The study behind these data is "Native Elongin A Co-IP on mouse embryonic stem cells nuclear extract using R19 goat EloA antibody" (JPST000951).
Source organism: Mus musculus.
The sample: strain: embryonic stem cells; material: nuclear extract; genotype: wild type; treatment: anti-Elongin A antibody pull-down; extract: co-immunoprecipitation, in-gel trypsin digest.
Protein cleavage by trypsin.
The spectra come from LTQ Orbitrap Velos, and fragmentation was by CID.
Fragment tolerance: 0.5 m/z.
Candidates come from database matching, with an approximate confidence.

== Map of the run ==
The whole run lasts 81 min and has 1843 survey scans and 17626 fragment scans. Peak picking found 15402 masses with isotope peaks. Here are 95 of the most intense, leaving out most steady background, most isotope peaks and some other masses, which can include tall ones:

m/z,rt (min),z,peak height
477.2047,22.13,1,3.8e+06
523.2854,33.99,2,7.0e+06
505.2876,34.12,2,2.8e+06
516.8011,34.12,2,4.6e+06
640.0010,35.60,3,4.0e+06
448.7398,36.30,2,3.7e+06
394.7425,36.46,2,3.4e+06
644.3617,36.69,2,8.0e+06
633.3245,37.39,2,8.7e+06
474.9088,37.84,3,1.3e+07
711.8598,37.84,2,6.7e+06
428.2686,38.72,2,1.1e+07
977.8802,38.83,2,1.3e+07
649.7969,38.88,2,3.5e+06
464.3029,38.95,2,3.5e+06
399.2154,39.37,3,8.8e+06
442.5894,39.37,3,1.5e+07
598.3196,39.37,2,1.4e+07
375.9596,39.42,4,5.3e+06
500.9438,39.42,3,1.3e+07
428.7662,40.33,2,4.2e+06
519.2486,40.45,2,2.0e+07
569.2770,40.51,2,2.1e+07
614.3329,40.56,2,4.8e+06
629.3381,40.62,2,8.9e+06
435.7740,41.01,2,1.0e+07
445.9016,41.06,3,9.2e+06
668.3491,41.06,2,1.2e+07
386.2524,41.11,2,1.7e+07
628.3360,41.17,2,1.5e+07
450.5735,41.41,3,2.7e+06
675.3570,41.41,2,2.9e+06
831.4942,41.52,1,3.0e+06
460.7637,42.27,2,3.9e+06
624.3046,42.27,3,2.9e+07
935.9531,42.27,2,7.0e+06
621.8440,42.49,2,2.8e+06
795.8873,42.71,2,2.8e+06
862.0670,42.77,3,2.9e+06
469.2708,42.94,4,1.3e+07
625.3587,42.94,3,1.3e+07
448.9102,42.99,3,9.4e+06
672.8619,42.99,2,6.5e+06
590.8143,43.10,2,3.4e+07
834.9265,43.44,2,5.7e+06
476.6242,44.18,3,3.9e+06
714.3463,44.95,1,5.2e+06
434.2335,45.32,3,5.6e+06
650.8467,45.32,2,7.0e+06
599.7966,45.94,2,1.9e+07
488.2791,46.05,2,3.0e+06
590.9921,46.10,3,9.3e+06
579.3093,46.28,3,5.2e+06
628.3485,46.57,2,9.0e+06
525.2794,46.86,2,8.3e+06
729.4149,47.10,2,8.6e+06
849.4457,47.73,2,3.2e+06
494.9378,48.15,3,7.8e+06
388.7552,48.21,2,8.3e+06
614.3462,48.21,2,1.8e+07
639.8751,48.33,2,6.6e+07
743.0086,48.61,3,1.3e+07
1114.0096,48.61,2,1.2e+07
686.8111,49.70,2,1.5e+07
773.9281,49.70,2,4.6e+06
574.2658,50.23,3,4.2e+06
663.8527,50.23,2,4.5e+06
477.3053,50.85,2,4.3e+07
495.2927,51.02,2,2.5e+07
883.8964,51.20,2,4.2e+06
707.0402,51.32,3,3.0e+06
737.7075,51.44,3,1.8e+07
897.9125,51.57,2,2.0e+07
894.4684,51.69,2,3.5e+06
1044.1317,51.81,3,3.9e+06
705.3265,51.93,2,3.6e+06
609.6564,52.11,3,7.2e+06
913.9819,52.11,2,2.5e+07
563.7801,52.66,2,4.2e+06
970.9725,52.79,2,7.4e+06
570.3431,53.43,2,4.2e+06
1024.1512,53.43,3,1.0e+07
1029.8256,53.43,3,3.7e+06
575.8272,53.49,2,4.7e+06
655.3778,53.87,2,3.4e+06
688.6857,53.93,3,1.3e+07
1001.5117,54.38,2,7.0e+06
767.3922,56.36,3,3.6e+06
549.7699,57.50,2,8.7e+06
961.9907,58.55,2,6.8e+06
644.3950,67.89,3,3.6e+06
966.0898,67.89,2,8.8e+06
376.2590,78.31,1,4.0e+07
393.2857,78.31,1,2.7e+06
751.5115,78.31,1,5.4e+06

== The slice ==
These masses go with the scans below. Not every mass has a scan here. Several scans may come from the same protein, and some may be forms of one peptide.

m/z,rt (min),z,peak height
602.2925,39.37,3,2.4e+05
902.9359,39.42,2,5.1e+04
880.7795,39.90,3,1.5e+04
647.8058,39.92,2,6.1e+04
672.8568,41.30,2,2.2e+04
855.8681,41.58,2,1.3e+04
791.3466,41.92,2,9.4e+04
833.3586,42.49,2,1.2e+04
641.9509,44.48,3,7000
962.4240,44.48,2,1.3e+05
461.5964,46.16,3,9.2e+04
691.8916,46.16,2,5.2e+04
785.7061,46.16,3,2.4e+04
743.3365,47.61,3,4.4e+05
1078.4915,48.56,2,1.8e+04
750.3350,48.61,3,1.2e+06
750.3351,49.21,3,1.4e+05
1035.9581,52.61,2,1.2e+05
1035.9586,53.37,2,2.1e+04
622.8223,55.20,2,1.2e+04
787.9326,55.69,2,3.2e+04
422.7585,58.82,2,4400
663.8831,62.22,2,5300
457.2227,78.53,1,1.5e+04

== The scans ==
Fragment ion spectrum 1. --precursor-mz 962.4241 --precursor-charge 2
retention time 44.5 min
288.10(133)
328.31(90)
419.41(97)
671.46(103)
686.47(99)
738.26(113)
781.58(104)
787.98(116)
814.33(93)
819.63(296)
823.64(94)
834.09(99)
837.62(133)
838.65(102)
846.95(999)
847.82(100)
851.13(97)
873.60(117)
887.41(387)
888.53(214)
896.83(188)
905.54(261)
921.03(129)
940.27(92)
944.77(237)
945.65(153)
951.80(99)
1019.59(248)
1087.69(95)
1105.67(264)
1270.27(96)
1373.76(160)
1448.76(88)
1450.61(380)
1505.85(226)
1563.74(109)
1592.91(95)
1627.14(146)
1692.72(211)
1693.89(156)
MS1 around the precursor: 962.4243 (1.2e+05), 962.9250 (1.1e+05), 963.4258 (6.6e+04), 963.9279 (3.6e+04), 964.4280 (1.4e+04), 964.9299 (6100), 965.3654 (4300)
What each peak is: b9-H2O 887.41; y7 819.63; b11 1105.67; b9 905.54; y9 1019.59; y14 1505.85; b16 1692.72; b16 13C 1693.89; b15 1563.74; b4 419.41; y15 1592.91; b11-H2O 1087.69; y13 1448.76
Match: AM(ox)LSGPGQFAENETNEVN
Probability: 85%
Close rivals: another sequence or form 15%
Source protein: Elongin-C (Eloc, P83940)

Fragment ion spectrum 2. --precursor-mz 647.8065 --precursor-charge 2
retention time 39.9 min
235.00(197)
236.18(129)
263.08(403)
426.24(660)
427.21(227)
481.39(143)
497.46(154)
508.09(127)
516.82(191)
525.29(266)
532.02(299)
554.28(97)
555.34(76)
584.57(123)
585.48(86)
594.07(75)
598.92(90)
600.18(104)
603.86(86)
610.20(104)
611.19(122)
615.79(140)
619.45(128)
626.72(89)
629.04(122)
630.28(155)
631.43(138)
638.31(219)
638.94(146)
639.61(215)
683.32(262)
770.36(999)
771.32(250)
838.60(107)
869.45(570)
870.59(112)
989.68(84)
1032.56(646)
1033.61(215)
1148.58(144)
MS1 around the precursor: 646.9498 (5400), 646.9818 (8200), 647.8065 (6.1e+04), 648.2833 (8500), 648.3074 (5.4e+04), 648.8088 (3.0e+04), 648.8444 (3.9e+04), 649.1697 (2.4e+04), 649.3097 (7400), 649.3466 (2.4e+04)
What each peak is: y6 770.36; b3 426.24; y8 1032.56; y7 869.45; b2 263.08; b4 525.29; y5 683.32; y6 13C 771.32; b3 13C 427.21; y8 13C 1033.61; y8^2 516.82; p-H2O^2 638.94; b9 1148.58; y7 13C 870.59; y4 554.28
Match: VYYVSEM(ox)M(ox)LK
Probability: 99%
Source protein: 60S ribosome subunit biogenesis protein NIP7 homolog (Nip7, Q9CXK8)

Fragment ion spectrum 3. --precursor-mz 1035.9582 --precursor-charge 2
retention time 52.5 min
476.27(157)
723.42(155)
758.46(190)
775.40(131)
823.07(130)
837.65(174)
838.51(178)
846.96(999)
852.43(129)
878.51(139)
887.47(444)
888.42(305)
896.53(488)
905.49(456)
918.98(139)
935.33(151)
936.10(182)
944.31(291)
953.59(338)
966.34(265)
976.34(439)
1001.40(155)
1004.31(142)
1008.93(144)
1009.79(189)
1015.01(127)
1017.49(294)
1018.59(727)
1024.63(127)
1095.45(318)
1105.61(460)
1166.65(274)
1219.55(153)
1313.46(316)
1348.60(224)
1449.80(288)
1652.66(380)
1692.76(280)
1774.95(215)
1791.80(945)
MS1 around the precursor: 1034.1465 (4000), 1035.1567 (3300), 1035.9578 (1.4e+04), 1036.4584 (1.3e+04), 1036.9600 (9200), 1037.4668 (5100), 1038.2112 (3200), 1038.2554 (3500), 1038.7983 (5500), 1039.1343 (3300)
Relative to scan 1, the neutral mass is about 147.07 Da heavier. Shared peaks include scan 1's b9, b11 and b16. Shifted by that mass: that scan's y7 to 966.34 (y8 here), y9 to 1166.65 (y10 here), y14 to 1652.66 (y15 here).
What each peak is: b17 1791.80; b11 1105.61; b9 905.49; b9-H2O 887.47; b10 976.34; y15 1652.66; y9 1095.45; y11 1313.46; b9-H2O 13C 888.42; b14 1449.80; b16 1692.76; y10 1166.65; y8 966.34; b13 1348.60; b17-NH3 1774.95; b8 758.46; b5 476.27; y6 723.42; b12 1219.55; y7 852.43
Match: AM(ox)LSGPGQFAENETNEVNF
Probability: 70%
Close rivals: AMLSGP(ox)GQFAENETNEVNF 30%
Localization is not certain.
Source protein: Elongin-C (Eloc, P83940)

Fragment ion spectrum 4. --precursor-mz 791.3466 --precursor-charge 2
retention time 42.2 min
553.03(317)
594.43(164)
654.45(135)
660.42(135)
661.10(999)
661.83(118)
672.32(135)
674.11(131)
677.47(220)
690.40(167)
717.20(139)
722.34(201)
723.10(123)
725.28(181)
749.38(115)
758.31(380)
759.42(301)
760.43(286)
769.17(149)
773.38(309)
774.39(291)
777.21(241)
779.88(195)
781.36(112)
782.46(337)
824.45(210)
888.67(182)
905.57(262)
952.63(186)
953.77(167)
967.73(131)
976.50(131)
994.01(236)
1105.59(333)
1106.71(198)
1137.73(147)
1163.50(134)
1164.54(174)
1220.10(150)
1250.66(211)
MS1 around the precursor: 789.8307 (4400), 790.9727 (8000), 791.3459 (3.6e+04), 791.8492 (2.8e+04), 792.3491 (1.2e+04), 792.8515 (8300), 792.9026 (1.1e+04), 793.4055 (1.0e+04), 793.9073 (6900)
Relative to scan 1, this peptide measures about 342.15 Da lighter. Recurring here: scan 1's b9 and b11. Moved by the same mass: scan 1's y9 to 677.47 (y6 here), y14 to 1163.50 (y11 here), y15 to 1250.66 (y12 here).
What each peak is: b8 758.31; p-H2O^2 782.46; b11 1105.59; b9 905.57; y6 677.47; y12 1250.66; y7 824.45; y8 952.63; y6-NH3 660.42; y11 1163.50; b10 976.50
Match: AM(ox)LSGPGQFAENETN
Probability: 90%
Close rivals: AMLSGP(ox)GQFAENETN 10%
Localization is not certain.
Source protein: Elongin-C (Eloc, P83940)

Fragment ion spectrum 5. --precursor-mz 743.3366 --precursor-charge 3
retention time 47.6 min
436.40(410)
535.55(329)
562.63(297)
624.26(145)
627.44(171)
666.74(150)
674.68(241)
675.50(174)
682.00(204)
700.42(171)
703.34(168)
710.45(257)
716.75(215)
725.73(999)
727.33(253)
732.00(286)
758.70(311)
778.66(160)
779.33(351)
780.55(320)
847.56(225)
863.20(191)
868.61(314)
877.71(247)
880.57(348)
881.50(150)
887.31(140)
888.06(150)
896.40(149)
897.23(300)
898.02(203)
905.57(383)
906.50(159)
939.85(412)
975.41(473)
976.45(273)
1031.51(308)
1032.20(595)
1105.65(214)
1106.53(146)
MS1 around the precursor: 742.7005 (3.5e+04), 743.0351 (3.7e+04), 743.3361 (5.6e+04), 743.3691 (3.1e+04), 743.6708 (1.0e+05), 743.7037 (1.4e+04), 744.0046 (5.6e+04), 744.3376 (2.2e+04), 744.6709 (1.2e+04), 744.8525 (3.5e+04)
What each peak is: b14^2 725.73; y3 436.40; b9 or y16^2 905.57; y6 779.33; y7 880.57; y4 535.55; b8 758.70; b17^2 897.23; y9^2 562.63; b16^2 847.56; b14-H2O^2 716.75; b11 1105.65; y7 13C 881.50; b17-H2O^2 888.06; b11 13C 1106.53
Match: AM(ox)LSGPGQFAENETN(deam)EVNFR
Probability: 60%
Close rivals: AMLSGP(ox)GQFAENETN(deam)EVNFR 20%; another sequence or form 20%
Localization is not certain.
Source protein: Elongin-C (Eloc, P83940), if the peptide is right

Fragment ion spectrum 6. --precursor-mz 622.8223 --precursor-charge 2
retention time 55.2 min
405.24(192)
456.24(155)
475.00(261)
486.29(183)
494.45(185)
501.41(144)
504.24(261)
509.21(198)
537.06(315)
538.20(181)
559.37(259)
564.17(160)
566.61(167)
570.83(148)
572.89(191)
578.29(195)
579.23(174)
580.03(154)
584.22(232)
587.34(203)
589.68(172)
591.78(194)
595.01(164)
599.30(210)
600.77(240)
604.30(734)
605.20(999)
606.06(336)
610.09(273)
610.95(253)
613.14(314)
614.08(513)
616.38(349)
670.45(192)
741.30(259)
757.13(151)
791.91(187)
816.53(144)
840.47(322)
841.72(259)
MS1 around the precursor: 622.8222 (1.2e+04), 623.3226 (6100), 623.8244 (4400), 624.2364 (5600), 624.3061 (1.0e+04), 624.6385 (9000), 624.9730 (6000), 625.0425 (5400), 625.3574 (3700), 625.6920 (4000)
What each peak is: p-H2O^2 614.08; b8 840.47; y5 504.24; b7 741.30; y4 405.24; y5-H2O 486.29; b4 456.24
Match: DVQIGDIVTVGE
Probability: 25%
Close rivals: another sequence or form 75%
Source protein: Small ribosomal subunit protein uS17 (Rps11, P62281), if the peptide is right

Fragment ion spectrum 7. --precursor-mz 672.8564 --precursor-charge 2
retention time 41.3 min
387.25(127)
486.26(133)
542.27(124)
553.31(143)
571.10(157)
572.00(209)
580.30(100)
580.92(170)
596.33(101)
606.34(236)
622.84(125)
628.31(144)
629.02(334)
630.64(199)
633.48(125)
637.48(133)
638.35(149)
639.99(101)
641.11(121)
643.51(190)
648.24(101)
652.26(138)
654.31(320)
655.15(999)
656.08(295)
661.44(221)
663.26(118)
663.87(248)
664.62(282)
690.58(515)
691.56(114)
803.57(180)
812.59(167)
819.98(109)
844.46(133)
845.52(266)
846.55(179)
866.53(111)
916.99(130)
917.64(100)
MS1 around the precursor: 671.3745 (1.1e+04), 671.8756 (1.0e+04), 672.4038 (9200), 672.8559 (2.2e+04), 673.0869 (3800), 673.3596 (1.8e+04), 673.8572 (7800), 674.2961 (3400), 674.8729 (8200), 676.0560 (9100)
What each peak is: b6 655.15; y6 690.58; b6 13C 656.08; p-H2O^2 663.87; y7 803.57; b6-NH3 638.35; y4 486.26; y3 387.25; y5 633.48; b5 542.27; y6 13C 691.56; y8 917.64; y10^2 580.30
Match: GQQNNIGM(ox)VVIR
Probability: 99%
Source protein: Small nuclear ribonucleoprotein G (Snrpg, P62309)

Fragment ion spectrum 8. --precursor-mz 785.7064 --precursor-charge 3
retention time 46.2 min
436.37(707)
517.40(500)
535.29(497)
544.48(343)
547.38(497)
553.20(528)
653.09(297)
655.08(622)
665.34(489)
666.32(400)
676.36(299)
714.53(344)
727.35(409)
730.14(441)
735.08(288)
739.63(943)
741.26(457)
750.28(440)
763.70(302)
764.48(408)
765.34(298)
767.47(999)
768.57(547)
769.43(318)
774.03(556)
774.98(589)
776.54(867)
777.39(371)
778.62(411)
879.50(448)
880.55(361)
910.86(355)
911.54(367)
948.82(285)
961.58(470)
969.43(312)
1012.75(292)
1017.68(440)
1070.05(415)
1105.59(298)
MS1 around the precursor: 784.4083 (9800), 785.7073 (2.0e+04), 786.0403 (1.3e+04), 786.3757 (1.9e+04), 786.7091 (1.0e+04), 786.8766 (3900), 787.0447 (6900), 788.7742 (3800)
What each peak is: y3 436.37; b11^2 553.20; b10^2 or y4-H2O 517.40; b5 547.38; y4 535.29; y7 879.50; b19^2 1017.68; y6 778.62; b17^2 910.86; y9-NH3 or y20-NH3^2 1105.59; y11-H2O^2 653.09; y12^2 735.08; y17^2 948.82
Match: KAM(ox)LSGPGQFAENETNEVNFR
Probability: 75%
Close rivals: KAMLSGP(ox)GQFAENETNEVNFR 25%
Localization is not certain.
Source protein: Elongin-C (Eloc, P83940)

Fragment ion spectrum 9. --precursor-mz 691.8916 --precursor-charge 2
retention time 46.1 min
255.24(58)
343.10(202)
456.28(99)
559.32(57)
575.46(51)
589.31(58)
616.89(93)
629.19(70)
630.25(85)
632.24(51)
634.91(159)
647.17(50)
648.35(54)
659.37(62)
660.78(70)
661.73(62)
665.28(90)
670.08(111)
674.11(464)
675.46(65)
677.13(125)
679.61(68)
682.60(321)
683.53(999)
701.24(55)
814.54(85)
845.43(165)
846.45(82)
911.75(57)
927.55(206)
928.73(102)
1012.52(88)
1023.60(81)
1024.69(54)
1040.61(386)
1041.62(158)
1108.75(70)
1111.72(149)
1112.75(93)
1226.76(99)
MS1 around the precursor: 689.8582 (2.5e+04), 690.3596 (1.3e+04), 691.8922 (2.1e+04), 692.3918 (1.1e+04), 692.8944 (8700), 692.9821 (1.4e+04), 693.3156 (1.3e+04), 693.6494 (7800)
What each peak is: b10 1040.61; y9 927.55; y3 343.10; b10 13C 1041.62; b11 1111.72; y9 13C 928.73; b4 456.28; y12 1226.76; b11 13C 1112.75; a10 1012.52; y8 814.54; y6 630.25; b10-NH3 1023.60; y2-NH3 255.24; y5 559.32; b9 911.75; y7 701.24; b10-NH3 13C 1024.69
Match: RGLELLAASEAPR
Probability: 99%
Source protein: Active regulator of SIRT1 (Rps19bp1, Q8C6B9)

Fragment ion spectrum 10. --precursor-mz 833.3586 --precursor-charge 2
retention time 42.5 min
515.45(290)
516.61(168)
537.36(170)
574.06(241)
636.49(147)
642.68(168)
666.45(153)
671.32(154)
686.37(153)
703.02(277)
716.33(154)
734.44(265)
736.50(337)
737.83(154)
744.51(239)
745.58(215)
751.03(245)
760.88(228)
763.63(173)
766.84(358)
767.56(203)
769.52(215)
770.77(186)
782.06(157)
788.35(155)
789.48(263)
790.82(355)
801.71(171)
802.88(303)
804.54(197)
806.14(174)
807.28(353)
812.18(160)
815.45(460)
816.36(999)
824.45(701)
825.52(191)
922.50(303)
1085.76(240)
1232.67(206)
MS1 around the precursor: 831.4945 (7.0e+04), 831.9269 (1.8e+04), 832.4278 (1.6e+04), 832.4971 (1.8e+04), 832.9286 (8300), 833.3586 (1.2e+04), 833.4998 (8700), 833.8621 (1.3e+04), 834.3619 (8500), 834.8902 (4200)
What each peak is: p-H2O^2 824.45; y7 815.45; b7 736.50; b9 922.50; y6 744.51; b11 1232.67
Match: GHLDAELDAYM(ox)AQTD
Probability: 99%
Source protein: Chromatin target of PRMT1 protein (Chtop, Q9CY57)

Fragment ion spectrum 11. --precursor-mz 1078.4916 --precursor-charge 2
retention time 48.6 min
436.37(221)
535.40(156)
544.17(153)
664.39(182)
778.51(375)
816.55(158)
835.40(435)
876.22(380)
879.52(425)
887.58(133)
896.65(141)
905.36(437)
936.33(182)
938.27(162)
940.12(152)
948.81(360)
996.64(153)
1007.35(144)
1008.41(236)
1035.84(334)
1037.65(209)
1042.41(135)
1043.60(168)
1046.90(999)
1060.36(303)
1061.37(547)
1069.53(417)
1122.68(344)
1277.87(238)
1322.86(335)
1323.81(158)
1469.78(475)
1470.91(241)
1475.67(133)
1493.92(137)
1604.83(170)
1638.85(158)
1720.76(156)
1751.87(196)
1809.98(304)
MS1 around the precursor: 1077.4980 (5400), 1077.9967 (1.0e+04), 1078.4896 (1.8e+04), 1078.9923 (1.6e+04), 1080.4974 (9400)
What each peak is: y12 1469.78; b9 or y16^2 905.36; y7 879.52; p-H2O^2 1069.53; y6 778.51; y17^2 948.81; y9 1122.68; y11 1322.86; y12 13C 1470.91; b12 1277.87; y8 1008.41; y3 436.37; y15 1751.87; y5 664.39; b15-NH3 1604.83; y11 13C 1323.81; b8-H2O 816.55; b16 1720.76; y4 535.40; b9-H2O 887.58; b14-NH3 1475.67
Match: M(ox)LSGPGQFAENETNEVNFR
Probability: 99%
Source protein: Elongin-C (Eloc, P83940)

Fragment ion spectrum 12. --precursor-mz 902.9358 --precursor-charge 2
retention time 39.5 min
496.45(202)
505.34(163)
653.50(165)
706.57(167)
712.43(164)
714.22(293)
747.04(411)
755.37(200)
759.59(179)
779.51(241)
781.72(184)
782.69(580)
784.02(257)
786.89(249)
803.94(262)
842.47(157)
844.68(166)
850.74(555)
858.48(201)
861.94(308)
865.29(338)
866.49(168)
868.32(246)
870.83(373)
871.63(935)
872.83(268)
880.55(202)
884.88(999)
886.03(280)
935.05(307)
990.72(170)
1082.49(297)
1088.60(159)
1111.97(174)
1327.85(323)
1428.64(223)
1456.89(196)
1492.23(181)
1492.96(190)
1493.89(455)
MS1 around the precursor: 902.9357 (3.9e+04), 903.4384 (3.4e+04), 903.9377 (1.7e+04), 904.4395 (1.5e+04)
What each peak is: y14^2 782.69; b15^2 850.74; y13^2 747.04; b12 1327.85; b10-NH3 1082.49; b13 1456.89; y6 706.57; b6 653.50
Match: IKAPQDVAM(ox)EDLEDKS
Probability: 90%
Source protein: Uncharacterized protein C11orf98 homolog (Q9D937)

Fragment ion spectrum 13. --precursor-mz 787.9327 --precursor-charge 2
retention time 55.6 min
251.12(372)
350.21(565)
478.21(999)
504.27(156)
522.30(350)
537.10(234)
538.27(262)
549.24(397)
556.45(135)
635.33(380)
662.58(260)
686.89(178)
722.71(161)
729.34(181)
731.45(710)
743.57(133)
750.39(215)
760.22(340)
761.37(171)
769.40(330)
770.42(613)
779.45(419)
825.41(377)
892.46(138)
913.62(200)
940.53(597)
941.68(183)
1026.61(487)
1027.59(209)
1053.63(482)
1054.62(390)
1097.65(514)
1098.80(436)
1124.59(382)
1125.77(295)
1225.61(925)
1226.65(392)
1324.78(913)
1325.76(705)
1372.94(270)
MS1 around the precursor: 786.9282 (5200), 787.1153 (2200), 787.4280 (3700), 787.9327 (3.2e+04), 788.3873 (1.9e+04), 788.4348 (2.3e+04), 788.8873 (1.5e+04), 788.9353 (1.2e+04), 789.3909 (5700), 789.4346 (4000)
What each peak is: y4 478.21; y11 1225.61; y12 1324.78; y13^2 731.45; y12 13C 1325.76; y8 940.53; b3 350.21; b10 1097.65; b9 1026.61; y9 1053.63; b10 13C 1098.80; y5 549.24; y11 13C 1226.65; y9 13C 1054.62; y10 1124.59; b6 635.33; y7 825.41; b2 251.12; b5 522.30; y10 13C 1125.77; y6 662.58; b7 750.39; b9 13C 1027.59; b8 913.62; y8 13C 941.68; b5-H2O 504.27
Match: LHVTALDYLAPYAK
Probability: 99%
Source protein: 60S ribosome subunit biogenesis protein NIP7 homolog (Nip7, Q9CXK8)

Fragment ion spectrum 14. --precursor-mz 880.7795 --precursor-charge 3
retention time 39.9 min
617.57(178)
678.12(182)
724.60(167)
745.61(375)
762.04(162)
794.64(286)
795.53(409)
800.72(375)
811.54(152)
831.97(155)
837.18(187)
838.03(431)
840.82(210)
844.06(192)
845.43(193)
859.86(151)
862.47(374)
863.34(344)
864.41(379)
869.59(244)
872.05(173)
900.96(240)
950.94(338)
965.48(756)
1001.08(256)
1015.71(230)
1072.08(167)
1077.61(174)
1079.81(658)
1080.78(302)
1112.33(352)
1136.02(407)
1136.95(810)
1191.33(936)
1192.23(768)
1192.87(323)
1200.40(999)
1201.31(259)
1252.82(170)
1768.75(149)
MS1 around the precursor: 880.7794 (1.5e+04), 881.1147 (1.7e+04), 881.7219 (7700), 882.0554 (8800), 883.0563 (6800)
What each peak is: y19^2 1200.40; y17^2 1079.81; y18^2 1136.02; y6 745.61; y19^3 800.72; y15^2 950.94; y14^2 900.96; b7 840.82; y5 617.57; b10 1252.82; b6-NH3 724.60; b13-H2O^2 811.54
Match: LQQLEEVRQQEEEQQKEELAR
Probability: 90%
Source protein: Targeting protein for Xklp2 (Tpx2, A2APB8)

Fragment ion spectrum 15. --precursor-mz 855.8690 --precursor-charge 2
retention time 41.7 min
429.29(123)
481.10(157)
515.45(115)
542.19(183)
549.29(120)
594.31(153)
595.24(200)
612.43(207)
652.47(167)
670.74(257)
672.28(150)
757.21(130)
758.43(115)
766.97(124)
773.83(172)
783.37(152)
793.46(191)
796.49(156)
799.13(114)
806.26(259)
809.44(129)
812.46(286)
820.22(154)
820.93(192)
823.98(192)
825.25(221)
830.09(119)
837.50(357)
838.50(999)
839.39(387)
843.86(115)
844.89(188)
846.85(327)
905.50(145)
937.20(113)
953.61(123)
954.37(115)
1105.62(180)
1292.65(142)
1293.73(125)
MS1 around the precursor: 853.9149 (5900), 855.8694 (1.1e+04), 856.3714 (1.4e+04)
What each peak is: p-H2O^2 846.85; y7 806.26; b7-H2O 612.43; b11 1105.62; b9 905.50; y12 1292.65; y12 13C 1293.73; y8 953.61
Match: AM(ox)LSGPGQFAENETNE
Probability: 45%
Close rivals: AMLSGP(ox)GQFAENETNE 10%; another sequence or form 45%
Localization is not certain.
Source protein: Elongin-C (Eloc, P83940), if the peptide is right

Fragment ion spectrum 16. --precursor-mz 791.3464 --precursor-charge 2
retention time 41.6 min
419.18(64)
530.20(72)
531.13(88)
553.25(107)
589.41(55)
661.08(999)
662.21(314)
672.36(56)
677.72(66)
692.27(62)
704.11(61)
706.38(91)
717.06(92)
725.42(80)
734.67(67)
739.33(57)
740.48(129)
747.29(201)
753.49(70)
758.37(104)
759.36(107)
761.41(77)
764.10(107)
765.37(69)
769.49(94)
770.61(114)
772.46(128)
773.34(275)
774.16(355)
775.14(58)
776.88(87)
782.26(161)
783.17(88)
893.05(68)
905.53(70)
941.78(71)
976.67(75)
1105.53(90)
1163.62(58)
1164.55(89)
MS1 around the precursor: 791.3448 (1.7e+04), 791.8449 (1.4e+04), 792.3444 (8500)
Same precursor as scan 4. Shared peaks include scan 4's b8, b9, b10, b11 and y11.
What each peak is: p-H2O^2 782.26; b8-H2O 740.48; b8 758.37; b11 1105.53; b10 976.67; b9 905.53; b4 419.18; y11 1163.62
Match: AM(ox)LSGPGQFAENETN
Probability: 65%
Close rivals: another sequence or form 35%
Source protein: Elongin-C (Eloc, P83940), if the peptide is right

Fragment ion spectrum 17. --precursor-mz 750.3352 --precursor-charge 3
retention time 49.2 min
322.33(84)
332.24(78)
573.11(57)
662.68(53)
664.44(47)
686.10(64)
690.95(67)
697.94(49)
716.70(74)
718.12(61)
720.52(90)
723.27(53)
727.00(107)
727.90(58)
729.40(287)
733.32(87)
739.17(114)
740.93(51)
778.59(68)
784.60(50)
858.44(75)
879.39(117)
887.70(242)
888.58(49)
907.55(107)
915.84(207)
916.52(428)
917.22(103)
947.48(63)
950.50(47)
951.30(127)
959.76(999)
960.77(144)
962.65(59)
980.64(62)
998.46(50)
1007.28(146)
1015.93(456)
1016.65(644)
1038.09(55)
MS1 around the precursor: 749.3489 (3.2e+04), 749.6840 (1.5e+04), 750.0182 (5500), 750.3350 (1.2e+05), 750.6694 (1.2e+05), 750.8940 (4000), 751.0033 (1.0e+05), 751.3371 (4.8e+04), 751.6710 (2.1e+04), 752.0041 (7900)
What each peak is: y17^2 959.76; y18^2 1015.93; y15^2 887.70; y16^2 915.84; y18-H2O^2 1007.28; y7 879.39; y2 322.33; b3 332.24; y6 778.59; b13^2 686.10; b19^2 1038.09; b15-H2O^2 784.60; y5 664.44
Match: AM(ox)LSGPGQFAENETNEVNFR + a sodium ion in place of a proton (+21.982 Da) (site open)
Probability: 40%
Close rivals: another sequence or form 60%
Source protein: Elongin-C (Eloc, P83940), if the peptide is right

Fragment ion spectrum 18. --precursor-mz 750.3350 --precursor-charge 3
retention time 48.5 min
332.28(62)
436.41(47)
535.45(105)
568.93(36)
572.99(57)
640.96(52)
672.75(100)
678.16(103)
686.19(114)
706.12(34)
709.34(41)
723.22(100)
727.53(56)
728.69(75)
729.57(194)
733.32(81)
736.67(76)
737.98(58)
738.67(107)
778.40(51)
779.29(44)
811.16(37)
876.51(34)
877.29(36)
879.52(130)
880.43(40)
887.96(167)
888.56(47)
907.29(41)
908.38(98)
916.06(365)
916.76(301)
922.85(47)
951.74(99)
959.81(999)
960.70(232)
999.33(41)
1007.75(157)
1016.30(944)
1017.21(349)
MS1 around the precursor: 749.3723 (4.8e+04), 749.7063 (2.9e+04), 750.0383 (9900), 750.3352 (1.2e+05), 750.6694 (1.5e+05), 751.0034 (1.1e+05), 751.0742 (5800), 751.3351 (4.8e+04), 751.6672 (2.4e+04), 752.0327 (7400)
What each peak is: y17^2 959.81; y18^2 1016.30; y16^2 916.06; y7 879.52; b13^2 686.19; y4 535.45; y11^2 672.75; b14^2 736.67; b3 332.28; b14-H2O^2 727.53; y6 778.40; b9-NH3 888.56; y3 436.41; y7 13C 880.43
Match: AM(ox)LSGPGQFAENETNEVNFR with a sodium ion in place of a proton (+21.982 Da) (unlocalised)
Probability: 40%
Close rivals: another sequence or form 60%
Source protein: Elongin-C (Eloc, P83940), if the peptide is right

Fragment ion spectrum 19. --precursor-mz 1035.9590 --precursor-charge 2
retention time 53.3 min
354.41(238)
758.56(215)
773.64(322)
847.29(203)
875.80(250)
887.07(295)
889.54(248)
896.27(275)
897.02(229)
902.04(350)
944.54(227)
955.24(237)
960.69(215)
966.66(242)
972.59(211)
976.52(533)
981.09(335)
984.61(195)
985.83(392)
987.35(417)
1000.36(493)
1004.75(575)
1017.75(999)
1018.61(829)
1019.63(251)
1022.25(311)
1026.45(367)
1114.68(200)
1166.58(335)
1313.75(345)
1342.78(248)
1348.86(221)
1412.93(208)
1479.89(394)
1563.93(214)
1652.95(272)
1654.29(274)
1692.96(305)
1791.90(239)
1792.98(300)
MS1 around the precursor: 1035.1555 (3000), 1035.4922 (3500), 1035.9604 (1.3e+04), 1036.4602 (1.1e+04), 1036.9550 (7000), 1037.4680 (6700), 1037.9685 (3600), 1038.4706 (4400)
Compared with scan 1, this peptide measures about 147.07 Da heavier. Shared peaks include scan 1's b15 and b16. Moved by the same mass: scan 1's y7 to 966.66 (y8 here), y9 to 1166.58 (y10 here), y14 to 1652.95 (y15 here).
What each peak is: b10 976.52; y11 1313.75; y10 1166.58; b16 1692.96; b17 13C 1792.98; y15 1652.95; y8 966.66; b17 1791.90; b13 1348.86; b8 758.56; b15 1563.93
Match: AM(ox)LSGPGQFAENETNEVNF
Probability: 70%
Close rivals: AMLSGP(ox)GQFAENETNEVNF 25%
Localization is not certain.
Source protein: Elongin-C (Eloc, P83940)

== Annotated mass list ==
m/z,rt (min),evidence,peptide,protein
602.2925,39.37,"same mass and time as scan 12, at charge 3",IKAPQDVAM(ox)EDLEDKS,Uncharacterized protein C11orf98 homolog (Q9D937)
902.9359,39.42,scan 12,IKAPQDVAM(ox)EDLEDKS,Uncharacterized protein C11orf98 homolog (Q9D937)
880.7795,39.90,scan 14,LQQLEEVRQQEEEQQKEELAR,Tpx2
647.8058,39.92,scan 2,VYYVSEM(ox)M(ox)LK,Nip7
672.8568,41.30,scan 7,GQQNNIGM(ox)VVIR,Snrpg
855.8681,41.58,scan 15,AM(ox)LSGPGQFAENETNE (only a guess),"Eloc, if the peptide is right"
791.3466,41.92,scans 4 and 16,AM(ox)LSGPGQFAENETN (site uncertain),Eloc
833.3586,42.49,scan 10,GHLDAELDAYM(ox)AQTD,Chtop
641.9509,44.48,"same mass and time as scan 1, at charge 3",AM(ox)LSGPGQFAENETNEVN,Eloc
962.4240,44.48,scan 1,AM(ox)LSGPGQFAENETNEVN,Eloc
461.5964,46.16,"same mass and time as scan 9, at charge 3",RGLELLAASEAPR,Rps19bp1
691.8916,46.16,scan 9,RGLELLAASEAPR,Rps19bp1
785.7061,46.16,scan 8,KAM(ox)LSGPGQFAENETNEVNFR (site uncertain),Eloc
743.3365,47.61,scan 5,AM(ox)LSGPGQFAENETN(deam)EVNFR (uncertain),"Eloc, if the peptide is right"
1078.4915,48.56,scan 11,M(ox)LSGPGQFAENETNEVNFR,Eloc
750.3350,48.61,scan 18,"AM(ox)LSGPGQFAENETNEVNFR plus a sodium ion in place of a proton (+21.982 Da), site not determined (only a guess)","Eloc, if the peptide is right"
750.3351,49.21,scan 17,"AM(ox)LSGPGQFAENETNEVNFR plus a sodium ion in place of a proton (+21.982 Da), site not determined (only a guess)","Eloc, if the peptide is right"
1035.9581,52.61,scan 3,AM(ox)LSGPGQFAENETNEVNF (site uncertain),Eloc
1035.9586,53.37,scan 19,AM(ox)LSGPGQFAENETNEVNF (site uncertain),Eloc
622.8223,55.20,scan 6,DVQIGDIVTVGE (only a guess),"Rps11, if the peptide is right"
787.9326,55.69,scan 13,LHVTALDYLAPYAK,Nip7
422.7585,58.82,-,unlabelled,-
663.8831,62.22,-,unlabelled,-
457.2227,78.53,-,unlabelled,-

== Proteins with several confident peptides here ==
- Scans 1, 3, 4, 8, 11 and 19: 5 peptides of Elongin-C (Eloc, P83940). These scans cover residues 43-63 of its 112 residues. Scans 5, 15, 16, 17 and 18 may belong here too.
- Scans 2 and 13: 2 peptides of 60S ribosome subunit biogenesis protein NIP7 homolog (Nip7, Q9CXK8). These scans cover residues 44-53 and 81-94 of its 180 residues.